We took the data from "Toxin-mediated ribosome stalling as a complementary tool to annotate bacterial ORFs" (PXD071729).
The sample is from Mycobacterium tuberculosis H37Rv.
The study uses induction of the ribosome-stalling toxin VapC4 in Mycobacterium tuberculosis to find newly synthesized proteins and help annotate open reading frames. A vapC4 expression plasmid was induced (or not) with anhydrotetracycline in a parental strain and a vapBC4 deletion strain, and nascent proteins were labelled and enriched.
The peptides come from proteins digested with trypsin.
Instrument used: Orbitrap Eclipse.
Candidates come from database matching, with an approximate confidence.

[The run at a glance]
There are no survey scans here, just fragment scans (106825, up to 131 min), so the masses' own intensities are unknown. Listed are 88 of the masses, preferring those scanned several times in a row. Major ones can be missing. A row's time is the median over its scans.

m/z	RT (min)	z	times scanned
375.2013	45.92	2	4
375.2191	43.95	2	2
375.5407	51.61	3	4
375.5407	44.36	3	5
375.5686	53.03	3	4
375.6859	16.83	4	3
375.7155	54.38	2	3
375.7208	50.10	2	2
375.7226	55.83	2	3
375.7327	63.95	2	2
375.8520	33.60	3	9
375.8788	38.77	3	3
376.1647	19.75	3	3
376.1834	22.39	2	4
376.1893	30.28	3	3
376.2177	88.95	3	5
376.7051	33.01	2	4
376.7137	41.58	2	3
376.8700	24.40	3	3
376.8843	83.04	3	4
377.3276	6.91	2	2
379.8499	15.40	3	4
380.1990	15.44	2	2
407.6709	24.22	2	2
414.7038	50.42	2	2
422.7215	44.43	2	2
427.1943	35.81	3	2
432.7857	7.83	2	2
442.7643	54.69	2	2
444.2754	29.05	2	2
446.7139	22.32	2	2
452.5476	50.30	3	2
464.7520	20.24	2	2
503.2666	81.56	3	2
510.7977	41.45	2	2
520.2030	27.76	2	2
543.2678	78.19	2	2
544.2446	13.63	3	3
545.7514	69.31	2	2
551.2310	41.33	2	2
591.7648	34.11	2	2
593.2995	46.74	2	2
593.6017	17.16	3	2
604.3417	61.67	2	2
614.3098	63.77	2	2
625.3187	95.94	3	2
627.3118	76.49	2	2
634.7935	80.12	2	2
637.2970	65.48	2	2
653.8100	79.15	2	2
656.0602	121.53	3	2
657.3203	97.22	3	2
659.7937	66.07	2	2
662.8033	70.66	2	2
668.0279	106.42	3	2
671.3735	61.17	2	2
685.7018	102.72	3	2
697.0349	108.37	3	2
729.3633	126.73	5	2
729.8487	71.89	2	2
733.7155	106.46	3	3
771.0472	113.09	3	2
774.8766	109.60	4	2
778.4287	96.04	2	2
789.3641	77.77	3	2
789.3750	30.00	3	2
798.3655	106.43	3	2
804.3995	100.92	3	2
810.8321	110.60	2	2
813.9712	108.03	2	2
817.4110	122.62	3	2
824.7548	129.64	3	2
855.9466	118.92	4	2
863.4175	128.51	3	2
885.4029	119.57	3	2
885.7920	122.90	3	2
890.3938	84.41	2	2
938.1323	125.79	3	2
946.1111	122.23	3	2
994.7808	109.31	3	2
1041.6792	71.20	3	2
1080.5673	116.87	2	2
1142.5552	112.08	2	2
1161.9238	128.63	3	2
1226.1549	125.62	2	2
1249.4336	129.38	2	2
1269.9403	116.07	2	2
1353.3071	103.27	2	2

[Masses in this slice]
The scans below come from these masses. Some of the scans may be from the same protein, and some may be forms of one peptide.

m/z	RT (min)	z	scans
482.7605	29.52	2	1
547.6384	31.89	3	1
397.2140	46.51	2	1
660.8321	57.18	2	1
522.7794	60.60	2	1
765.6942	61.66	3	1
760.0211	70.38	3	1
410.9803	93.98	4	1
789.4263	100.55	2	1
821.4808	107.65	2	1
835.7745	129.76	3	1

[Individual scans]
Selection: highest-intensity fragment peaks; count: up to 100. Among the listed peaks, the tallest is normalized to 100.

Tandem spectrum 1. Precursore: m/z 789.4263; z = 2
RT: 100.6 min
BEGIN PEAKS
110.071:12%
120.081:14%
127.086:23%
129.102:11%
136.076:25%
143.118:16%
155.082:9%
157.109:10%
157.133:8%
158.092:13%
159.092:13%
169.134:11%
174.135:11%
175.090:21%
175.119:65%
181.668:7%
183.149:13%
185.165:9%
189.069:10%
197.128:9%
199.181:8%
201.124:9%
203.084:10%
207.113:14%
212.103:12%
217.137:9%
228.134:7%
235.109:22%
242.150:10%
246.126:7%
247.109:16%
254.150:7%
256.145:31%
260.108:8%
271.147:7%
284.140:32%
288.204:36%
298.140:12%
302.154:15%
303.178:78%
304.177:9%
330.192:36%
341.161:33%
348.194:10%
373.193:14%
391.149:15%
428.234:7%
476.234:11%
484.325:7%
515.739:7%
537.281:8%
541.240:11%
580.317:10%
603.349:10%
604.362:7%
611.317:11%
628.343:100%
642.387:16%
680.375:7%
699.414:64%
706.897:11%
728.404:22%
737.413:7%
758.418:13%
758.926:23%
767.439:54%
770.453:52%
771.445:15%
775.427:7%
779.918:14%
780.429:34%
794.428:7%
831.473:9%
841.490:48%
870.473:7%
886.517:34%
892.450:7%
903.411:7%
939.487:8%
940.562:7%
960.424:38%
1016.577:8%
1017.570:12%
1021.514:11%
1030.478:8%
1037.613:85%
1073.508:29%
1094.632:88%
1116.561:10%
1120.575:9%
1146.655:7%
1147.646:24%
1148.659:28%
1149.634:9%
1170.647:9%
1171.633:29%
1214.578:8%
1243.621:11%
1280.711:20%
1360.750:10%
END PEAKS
Peak labels: 175.12 (y1+ +R), 699.41 (y7+), 770.45 (y8+ +A), 841.49 (y9+ +A), 940.56 (y10+ +V), 1037.61 (y11+ +P), 1094.63 (y12+ +G), 1280.71 (y13+ +W), 298.14 (b3+ +[Acetyl]-SAP), 541.24 (b5+ +WG), 157.11 (y1-H2O+), 158.09 (y1-NH3+), 680.38 (y14-H2O++), 242.15 (int. VAA), 254.15 (int. GPV), 341.16 (int. PWG), 537.28 (int. PWGPV), 159.09 (Imm-W)
Proposed sequence: [Acetyl]-SAPWGPVAAGPSALVR, confident, 99%
Protein: Soj family protein (MT4037, Q7D4L7)
Probable co-eluting peptide: AMMGILGC[Carbamidomethyl]DPLDQR, 2+, precursor 788.87. Ions: 203.08 (b2+), 303.18 (y2+), 391.15 (b4+), 628.34 (y5+), 960.42 (y8+), 1073.51 (y9+)

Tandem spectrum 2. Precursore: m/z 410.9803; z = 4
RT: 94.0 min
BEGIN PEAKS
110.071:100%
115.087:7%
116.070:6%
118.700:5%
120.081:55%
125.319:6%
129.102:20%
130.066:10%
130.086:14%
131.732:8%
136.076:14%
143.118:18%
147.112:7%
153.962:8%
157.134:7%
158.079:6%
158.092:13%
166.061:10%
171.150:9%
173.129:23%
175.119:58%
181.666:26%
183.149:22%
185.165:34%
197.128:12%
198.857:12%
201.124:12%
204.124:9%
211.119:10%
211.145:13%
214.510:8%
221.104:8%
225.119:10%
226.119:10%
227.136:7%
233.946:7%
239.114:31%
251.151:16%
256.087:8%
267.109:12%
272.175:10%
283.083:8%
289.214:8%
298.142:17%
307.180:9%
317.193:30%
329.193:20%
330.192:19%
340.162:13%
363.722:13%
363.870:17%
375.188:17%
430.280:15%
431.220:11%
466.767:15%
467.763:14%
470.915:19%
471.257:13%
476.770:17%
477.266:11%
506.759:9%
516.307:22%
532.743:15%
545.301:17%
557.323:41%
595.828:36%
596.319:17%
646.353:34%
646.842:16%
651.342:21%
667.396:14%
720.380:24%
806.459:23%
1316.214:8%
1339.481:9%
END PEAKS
Peak labels: 175.12 (y1+ +R), 329.19 (y3+ +PG), 307.18 (y5++ +QR), 363.72 (y6++ +L), 476.77 (y8++ +EP), 545.30 (y9++ +H), 363.87 (y9+++), 595.83 (y10++ +T), 646.35 (y11++ +T), 158.09 (y1-NH3+), 596.32 (y5-NH3+), 806.46 (y7-NH3+), 467.76 (y8-H2O++), 185.17 (a2+), 340.16 (int. HTT), 110.07 (Imm-H)
Proposed sequence: VLHTTHEPLQRPGR, confident, 99%
Protein: Soj family protein (MT4037, Q7D4L7)

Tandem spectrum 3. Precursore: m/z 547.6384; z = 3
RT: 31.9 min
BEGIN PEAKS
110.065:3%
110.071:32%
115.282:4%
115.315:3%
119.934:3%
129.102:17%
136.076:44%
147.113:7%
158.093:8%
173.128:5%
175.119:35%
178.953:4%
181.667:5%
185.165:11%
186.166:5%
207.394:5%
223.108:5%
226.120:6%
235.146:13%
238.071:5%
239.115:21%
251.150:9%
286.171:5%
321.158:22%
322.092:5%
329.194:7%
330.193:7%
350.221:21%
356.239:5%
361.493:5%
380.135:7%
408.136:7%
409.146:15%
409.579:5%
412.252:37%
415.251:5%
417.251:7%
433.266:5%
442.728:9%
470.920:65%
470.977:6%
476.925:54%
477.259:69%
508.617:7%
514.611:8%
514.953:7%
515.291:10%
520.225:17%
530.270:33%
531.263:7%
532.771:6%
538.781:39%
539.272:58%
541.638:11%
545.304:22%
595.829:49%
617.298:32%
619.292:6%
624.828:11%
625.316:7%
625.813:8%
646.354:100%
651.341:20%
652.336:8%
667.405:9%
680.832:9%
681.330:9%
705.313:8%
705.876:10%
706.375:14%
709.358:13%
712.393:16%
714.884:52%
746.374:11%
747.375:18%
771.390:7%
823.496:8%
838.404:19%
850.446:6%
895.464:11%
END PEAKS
The same neutral mass as scan 2, in a different charge state, but 62 min earlier. Recurring here: that scan's y1+, y3+, y9++, y10++ and y11++.
Peak labels: 175.12 (y1+ +R), 329.19 (y3+ +PG), 823.50 (y7+), 412.25 (y7++), 545.30 (y9++ +HE), 595.83 (y10++ +T), 646.35 (y11++ +T), 714.88 (y12++ +H), 476.93 (y12+++), 350.22 (b3+ +VLH), 158.09 (y1-NH3+), 705.88 (y12-H2O++), 706.38 (y12-NH3++), 433.27 (b4-H2O+), 185.17 (a2+), 541.64 (p-H2O+++), 110.07 (Imm-H), 477.26 (y12+++ isotope)
Proposed sequence: VLHTTHEPLQRPGR, confident, 99%
Protein: Soj family protein (MT4037, Q7D4L7)

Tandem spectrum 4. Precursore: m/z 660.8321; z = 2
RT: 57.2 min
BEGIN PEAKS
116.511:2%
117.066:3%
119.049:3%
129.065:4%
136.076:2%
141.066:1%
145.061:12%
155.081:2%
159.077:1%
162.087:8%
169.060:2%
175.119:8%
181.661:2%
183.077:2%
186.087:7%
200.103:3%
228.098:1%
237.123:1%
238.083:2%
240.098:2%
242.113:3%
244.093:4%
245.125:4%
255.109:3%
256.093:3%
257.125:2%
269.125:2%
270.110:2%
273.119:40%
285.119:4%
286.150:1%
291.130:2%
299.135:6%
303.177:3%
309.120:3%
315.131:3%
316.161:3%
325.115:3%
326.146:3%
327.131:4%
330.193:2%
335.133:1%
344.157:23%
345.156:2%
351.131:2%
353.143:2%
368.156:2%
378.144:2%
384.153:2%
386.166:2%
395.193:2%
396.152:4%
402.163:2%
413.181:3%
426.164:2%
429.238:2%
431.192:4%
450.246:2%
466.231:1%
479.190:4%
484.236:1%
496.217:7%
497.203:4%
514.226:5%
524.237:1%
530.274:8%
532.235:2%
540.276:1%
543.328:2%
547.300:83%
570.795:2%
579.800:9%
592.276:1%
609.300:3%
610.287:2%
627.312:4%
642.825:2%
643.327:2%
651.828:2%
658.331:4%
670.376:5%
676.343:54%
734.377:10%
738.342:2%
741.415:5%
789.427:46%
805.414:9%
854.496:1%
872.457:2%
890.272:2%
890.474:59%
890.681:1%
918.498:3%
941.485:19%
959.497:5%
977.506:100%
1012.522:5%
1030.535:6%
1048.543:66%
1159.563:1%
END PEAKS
Peak labels: 175.12 (y1+ +R), 303.18 (y2+ +Q), 450.25 (y3+ +F), 547.30 (y4+ +P), 676.34 (y5+ +E), 789.43 (y6+ +I), 890.47 (y7+ +T), 977.51 (y8+ +S), 1048.54 (y9+ +A), 145.06 (b2+ +SG), 273.12 (b3+ +Q), 344.16 (b4+ +A), 431.19 (b5+ +S), 532.24 (b6+ +T), 286.15 (y2-NH3+), 530.27 (y4-NH3+), 658.33 (y5-H2O+), 872.46 (y7-H2O+), 959.50 (y8-H2O+), 1030.54 (y9-H2O+), 579.80 (y10-H2O++), 255.11 (b3-H2O+), 256.09 (b3-NH3+), 326.15 (b4-H2O+), 327.13 (b4-NH3+), 413.18 (b5-H2O+), 514.23 (b6-H2O+), 627.31 (b7-H2O+), 117.07 (a2+), 245.13 (a3+), 316.16 (a4+), 651.83 (p-H2O++), 186.09 (int. GQ), 200.10 (int. QA), 257.13 (int. GQA)
Proposed sequence: SGQASTIEPFQR, confident, 99%
Protein: Soj family protein (MT4037, Q7D4L7)
Probable co-eluting peptide: GTDQIAPLEM[Oxidation]TK, 2+, precursor 660.33. Ions: 159.08 (b2+), 395.19 (y3+), 402.16 (b4+), 524.24 (y4+), 734.38 (y6+), 805.41 (y7+), 918.50 (y8+)

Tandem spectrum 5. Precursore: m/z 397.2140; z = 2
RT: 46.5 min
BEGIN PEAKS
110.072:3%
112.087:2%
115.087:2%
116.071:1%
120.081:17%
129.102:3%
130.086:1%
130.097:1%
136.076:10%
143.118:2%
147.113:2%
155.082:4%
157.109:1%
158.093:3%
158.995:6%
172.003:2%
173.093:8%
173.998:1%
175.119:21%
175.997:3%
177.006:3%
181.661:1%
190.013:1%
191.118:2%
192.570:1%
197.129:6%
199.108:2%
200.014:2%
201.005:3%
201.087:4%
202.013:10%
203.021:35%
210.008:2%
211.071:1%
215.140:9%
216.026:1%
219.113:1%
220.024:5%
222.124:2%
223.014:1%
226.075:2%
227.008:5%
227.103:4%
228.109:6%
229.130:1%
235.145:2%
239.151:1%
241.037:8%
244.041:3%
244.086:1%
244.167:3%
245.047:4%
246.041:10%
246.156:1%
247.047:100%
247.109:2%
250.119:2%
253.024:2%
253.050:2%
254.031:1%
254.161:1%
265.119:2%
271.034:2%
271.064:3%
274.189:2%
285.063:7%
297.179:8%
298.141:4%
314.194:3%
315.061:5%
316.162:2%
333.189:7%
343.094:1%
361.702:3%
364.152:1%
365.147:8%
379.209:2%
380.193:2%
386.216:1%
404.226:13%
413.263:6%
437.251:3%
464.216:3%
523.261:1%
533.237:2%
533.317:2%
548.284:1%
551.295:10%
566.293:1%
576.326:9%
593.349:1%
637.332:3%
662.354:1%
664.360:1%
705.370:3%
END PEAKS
Peak labels: 175.12 (y1+ +R), 246.16 (y2+ +A), 333.19 (y3+ +S), 404.23 (y4+ +A), 551.30 (y5+ +F), 157.11 (y1-H2O+), 158.09 (y1-NH3+), 229.13 (y2-NH3+), 316.16 (y3-NH3+), 386.22 (y4-H2O+), 215.14 (a2+), 112.09 (Imm-R-NH3), 120.08 (Imm-F)
Proposed sequence: ELFASAR, confident, 99%
Protein: Soj family protein (MT4037, Q7D4L7)

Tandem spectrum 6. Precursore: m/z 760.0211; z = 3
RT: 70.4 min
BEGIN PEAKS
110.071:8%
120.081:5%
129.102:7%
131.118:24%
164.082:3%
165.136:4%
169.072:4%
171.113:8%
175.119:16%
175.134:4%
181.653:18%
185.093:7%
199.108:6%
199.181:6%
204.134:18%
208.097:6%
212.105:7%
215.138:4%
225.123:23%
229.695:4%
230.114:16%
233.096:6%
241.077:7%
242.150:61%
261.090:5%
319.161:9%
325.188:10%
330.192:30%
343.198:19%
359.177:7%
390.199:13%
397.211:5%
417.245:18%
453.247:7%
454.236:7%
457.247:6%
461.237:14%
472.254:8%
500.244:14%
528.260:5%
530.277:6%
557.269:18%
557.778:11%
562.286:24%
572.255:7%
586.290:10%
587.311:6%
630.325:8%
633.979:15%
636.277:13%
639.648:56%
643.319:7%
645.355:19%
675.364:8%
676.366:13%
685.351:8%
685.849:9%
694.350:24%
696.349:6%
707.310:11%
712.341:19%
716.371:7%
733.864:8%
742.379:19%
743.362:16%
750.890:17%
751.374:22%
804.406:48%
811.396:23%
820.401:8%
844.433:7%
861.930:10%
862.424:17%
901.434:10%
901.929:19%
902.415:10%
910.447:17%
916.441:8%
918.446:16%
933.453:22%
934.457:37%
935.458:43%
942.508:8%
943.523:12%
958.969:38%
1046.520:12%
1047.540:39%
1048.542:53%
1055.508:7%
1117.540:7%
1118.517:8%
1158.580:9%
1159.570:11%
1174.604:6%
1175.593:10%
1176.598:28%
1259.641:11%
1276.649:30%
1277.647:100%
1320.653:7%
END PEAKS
Peak labels: 175.12 (y1+ +R), 804.41 (y7+), 918.45 (y8+ +N), 1055.51 (y9+ +H), 528.26 (y9++), 712.34 (y13++), 811.40 (y15++ +PT), 861.93 (y16++ +T), 910.45 (y17++ +P), 958.97 (y18++ +P), 639.65 (y18+++), 261.09 (b2+ +EM), 902.42 (b17++), 457.25 (y4-H2O+), 901.43 (y8-NH3+), 901.93 (y17-NH3++), 233.10 (a2+), 110.07 (Imm-H)
Proposed sequence: EMTPPTPTPEAAHNPTMNVSR, probable, 90%
Protein: Soj family protein (MT4037, Q7D4L7)
Probable co-eluting peptide: LQTQLEEITAADGK, 2+, precursor 758.90. Ions: 204.13 (y2+), 242.15 (b2+), 319.16 (y3+), 343.20 (b3+), 390.20 (y4+), 461.24 (y5+), 562.29 (y6+), 933.45 (y9+), 1174.60 (y11+)

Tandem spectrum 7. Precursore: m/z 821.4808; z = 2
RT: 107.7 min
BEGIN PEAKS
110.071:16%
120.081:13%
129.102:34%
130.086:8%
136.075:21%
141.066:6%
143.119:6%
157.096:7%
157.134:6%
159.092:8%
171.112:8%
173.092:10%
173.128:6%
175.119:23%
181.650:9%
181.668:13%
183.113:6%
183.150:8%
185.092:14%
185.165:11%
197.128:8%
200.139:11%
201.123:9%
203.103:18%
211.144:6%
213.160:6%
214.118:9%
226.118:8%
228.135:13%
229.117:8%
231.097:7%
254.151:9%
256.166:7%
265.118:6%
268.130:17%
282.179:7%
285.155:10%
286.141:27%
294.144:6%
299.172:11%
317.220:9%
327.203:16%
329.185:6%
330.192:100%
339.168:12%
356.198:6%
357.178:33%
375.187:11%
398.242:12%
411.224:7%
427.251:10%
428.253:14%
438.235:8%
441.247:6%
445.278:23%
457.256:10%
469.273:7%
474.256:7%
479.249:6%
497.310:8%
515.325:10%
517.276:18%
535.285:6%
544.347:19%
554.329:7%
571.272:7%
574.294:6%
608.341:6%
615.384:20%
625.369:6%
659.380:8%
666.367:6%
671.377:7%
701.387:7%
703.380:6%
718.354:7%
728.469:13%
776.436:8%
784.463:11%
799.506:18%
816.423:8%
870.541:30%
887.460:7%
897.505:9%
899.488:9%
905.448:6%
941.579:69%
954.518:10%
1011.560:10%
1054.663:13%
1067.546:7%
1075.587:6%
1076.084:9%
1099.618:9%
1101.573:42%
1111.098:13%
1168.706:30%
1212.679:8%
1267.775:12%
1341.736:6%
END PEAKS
Peak labels: 317.22 (y3+ +GLK), 445.28 (y4+ +Q), 544.35 (y5+ +V), 615.38 (y6+ +A), 728.47 (y7+ +L), 799.51 (y8+ +A), 870.54 (y9+ +A), 941.58 (y10+ +A), 1054.66 (y11+ +I), 1168.71 (y12+ +N), 1267.78 (y13+ +V), 203.10 (b2+ +TT), 375.19 (b4+ +TA), 474.26 (b5+ +V), 701.39 (b7+ +NI), 129.10 (y1-H2O+), 130.09 (y1-NH3+), 428.25 (y4-NH3+), 185.09 (b2-H2O+), 286.14 (b3-H2O+), 357.18 (b4-H2O+), 571.27 (b6-NH3+), 214.12 (int. AAA), 256.17 (int. IAA), 285.16 (int. AVN), 299.17 (int. NIA), 327.20 (int. VNI), 398.24 (int. AVNI)
Proposed sequence: TTTAVNIAAALAVQGLK, confident, 99%
Protein: Soj family protein (MT4037, Q7D4L7)

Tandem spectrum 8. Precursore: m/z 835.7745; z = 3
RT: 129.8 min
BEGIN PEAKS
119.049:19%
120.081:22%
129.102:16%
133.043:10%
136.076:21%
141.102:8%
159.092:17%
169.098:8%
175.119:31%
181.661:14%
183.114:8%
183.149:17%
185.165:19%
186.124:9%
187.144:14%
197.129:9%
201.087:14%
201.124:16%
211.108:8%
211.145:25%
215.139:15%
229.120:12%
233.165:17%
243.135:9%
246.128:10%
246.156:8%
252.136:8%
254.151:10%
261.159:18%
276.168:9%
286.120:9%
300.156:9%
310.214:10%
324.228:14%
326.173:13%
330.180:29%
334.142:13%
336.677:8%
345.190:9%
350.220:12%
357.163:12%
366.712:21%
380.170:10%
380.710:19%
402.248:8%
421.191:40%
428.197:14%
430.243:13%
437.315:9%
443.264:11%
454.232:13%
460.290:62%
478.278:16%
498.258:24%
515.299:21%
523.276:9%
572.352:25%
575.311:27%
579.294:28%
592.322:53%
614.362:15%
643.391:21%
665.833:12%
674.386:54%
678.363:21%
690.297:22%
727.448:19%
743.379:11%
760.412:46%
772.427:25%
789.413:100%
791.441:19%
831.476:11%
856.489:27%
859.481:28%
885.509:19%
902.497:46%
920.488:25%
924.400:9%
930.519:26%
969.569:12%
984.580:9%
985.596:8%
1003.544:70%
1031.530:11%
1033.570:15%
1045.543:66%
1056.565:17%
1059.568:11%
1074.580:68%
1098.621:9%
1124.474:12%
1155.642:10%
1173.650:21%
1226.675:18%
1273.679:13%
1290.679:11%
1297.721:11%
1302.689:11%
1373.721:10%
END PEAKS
Peak labels: 175.12 (y1+ +R), 246.16 (y2+ +A), 579.29 (y5+ +SM[Oxidation]V), 678.36 (y6+ +V), 791.44 (y7+ +L), 920.49 (y8+ +E), 1033.57 (y9+ +I), 1290.68 (y12+ +GAE), 261.16 (b2+ +LF), 421.19 (b3+ +C[Carbamidomethyl]), 1031.53 (b9+), 614.36 (y6-CH4SO+), 727.45 (y7-CH4SO+), 856.49 (y8-CH4SO+), 969.57 (y9-CH4SO+), 1098.62 (y10-CH4SO+), 1226.68 (y12-CH4SO+), 233.17 (a2+), 120.08 (Imm-F), 133.04 (Imm-C(cam))
Proposed sequence: LFC[Carbamidomethyl]IPATIDLAGAEIELVSM[Oxidation]VAR, confident, 99%
Protein: Soj family protein (MT4037, Q7D4L7)

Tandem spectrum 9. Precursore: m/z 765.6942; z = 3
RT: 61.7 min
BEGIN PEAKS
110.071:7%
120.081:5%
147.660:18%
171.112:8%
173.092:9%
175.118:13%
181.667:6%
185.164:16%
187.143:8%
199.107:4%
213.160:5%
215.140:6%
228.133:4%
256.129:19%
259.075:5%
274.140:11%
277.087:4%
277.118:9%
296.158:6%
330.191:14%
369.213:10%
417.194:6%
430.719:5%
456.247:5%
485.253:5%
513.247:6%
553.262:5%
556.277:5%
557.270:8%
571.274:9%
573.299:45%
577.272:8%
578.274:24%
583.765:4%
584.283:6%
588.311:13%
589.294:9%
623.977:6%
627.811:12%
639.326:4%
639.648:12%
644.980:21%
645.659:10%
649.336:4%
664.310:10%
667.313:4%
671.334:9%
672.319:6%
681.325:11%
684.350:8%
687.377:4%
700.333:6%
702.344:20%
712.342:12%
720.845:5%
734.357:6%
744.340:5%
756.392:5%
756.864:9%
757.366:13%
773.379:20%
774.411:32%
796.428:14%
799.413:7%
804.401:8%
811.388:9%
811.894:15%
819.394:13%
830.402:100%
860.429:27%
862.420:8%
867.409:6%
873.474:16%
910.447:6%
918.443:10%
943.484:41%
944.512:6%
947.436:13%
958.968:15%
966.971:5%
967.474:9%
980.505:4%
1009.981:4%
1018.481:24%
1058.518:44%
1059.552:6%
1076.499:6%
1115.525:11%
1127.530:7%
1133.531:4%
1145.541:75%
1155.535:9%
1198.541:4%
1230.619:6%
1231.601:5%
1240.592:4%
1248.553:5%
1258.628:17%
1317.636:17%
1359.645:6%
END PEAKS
Peak labels: 175.12 (y1+ +R), 804.40 (y7+), 918.44 (y8+ +N), 712.34 (y13++), 811.39 (y15++ +PT), 910.45 (y17++ +PT), 958.97 (y18++ +P), 639.65 (y18+++), 277.09 (b2+ +EM[Oxidation]), 259.08 (b2-H2O+), 110.07 (Imm-H), 811.89 (y15++ isotope)
Proposed sequence: EM[Oxidation]TPPTPTPEAAHNPTMNVSR at M+1, likely, 80%
Protein: Soj family protein (MT4037, Q7D4L7), if the peptide is right

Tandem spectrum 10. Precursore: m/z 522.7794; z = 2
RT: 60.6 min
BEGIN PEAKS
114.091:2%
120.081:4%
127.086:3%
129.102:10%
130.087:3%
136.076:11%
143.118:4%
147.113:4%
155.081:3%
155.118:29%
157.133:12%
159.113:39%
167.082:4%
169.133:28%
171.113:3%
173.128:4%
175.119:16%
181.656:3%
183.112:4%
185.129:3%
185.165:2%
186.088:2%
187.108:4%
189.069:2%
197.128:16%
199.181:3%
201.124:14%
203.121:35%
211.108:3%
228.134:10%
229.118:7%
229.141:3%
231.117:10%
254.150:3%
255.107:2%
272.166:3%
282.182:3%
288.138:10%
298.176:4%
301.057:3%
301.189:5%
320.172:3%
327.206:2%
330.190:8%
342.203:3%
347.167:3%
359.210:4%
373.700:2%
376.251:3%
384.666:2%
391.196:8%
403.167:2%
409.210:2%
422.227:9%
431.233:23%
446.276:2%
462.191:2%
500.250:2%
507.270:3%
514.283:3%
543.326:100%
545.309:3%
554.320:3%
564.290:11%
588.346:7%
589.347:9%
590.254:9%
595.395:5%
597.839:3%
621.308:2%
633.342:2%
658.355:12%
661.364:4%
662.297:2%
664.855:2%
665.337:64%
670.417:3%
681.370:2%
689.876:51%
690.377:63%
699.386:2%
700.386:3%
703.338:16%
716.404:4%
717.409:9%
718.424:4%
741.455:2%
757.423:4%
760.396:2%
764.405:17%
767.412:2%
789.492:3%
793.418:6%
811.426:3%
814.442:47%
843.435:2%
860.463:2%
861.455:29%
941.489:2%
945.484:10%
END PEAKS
Peak labels: 175.12 (y1+ +R), 446.28 (y4+ +GLT), 543.33 (y5+ +P), 272.17 (y5++), 658.36 (y6+ +D), 757.42 (y7+ +V), 814.44 (y8+ +G), 945.48 (y9+ +M), 231.12 (b2+ +VM), 288.14 (b3+ +G), 203.12 (a2+), 403.17 (int. MGVD)
Proposed sequence: VMGVDPGLTR, confident, 99%
Protein: Crossover junction endodeoxyribonuclease RuvC (ruvC, P9WGV9)

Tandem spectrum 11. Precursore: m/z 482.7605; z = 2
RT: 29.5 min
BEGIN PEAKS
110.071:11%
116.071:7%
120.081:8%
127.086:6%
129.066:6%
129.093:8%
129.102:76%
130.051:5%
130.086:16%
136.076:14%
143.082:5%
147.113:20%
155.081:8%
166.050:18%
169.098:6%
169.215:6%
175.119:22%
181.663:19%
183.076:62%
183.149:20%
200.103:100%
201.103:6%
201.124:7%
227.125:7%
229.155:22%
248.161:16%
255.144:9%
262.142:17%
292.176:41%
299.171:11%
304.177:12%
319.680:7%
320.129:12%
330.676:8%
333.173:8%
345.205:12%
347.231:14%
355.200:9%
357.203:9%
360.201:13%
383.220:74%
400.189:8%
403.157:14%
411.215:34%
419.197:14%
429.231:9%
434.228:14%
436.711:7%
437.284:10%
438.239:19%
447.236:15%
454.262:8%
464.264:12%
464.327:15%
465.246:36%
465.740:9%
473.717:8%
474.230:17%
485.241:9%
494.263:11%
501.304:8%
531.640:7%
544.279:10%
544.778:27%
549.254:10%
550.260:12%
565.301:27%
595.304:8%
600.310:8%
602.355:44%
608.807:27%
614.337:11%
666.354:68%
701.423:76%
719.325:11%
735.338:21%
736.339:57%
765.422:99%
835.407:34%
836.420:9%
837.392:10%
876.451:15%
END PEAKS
Peak labels: 147.11 (y1+ +K), 248.16 (y2+ +T), 347.23 (y3+ +V), 494.26 (y4+ +M[Oxidation]), 565.30 (y5+ +A), 666.35 (y6+ +T), 765.42 (y7+ +V), 383.22 (y7++), 447.24 (y8++ +Q), 200.10 (b2+ +AQ), 299.17 (b3+ +V), 129.10 (y1-H2O+), 130.09 (y1-NH3+), 501.30 (y5-CH4SO+), 602.36 (y6-CH4SO+), 701.42 (y7-CH4SO+), 876.45 (y8-NH3+), 438.24 (y8-H2O++), 183.08 (b2-NH3+), 320.13 (int. TAM[Oxidation]), 419.20 (int. VTAM[Oxidation])
Proposed sequence: AQVTAM[Oxidation]VTK, confident, 99%
Protein: Crossover junction endodeoxyribonuclease RuvC (ruvC, P9WGV9)

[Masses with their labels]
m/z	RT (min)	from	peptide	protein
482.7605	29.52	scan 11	AQVTAM[Oxidation]VTK	ruvC
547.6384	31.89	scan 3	VLHTTHEPLQRPGR	Soj family protein (Q7D4L7)
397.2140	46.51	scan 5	ELFASAR	Soj family protein (Q7D4L7)
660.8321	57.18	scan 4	SGQASTIEPFQR	Soj family protein (Q7D4L7)
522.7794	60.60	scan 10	VMGVDPGLTR	ruvC
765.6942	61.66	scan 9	EM[Oxidation]TPPTPTPEAAHNPTMNVSR at M+1 (uncertain)	Soj family protein (Q7D4L7), if the peptide is right
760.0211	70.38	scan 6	EMTPPTPTPEAAHNPTMNVSR	Soj family protein (Q7D4L7)
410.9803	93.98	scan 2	VLHTTHEPLQRPGR	Soj family protein (Q7D4L7)
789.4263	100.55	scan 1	[Acetyl]-SAPWGPVAAGPSALVR	Soj family protein (Q7D4L7)
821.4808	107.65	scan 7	TTTAVNIAAALAVQGLK	Soj family protein (Q7D4L7)
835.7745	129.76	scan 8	LFC[Carbamidomethyl]IPATIDLAGAEIELVSM[Oxidation]VAR	Soj family protein (Q7D4L7)

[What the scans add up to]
- Scans 1, 2, 3, 4, 5, 6, 7 and 8: 7 peptides of Soj family protein (MT4037, Q7D4L7). These scans cover residues 4-10, 36-84, 104-117, 133-149 and 200-222 of its 381 residues. Scan 9 may belong here too.
- Scans 10 and 11: 2 peptides of Crossover junction endodeoxyribonuclease RuvC (ruvC, P9WGV9). These scans cover residues 3-12 and 121-129 of its 188 residues.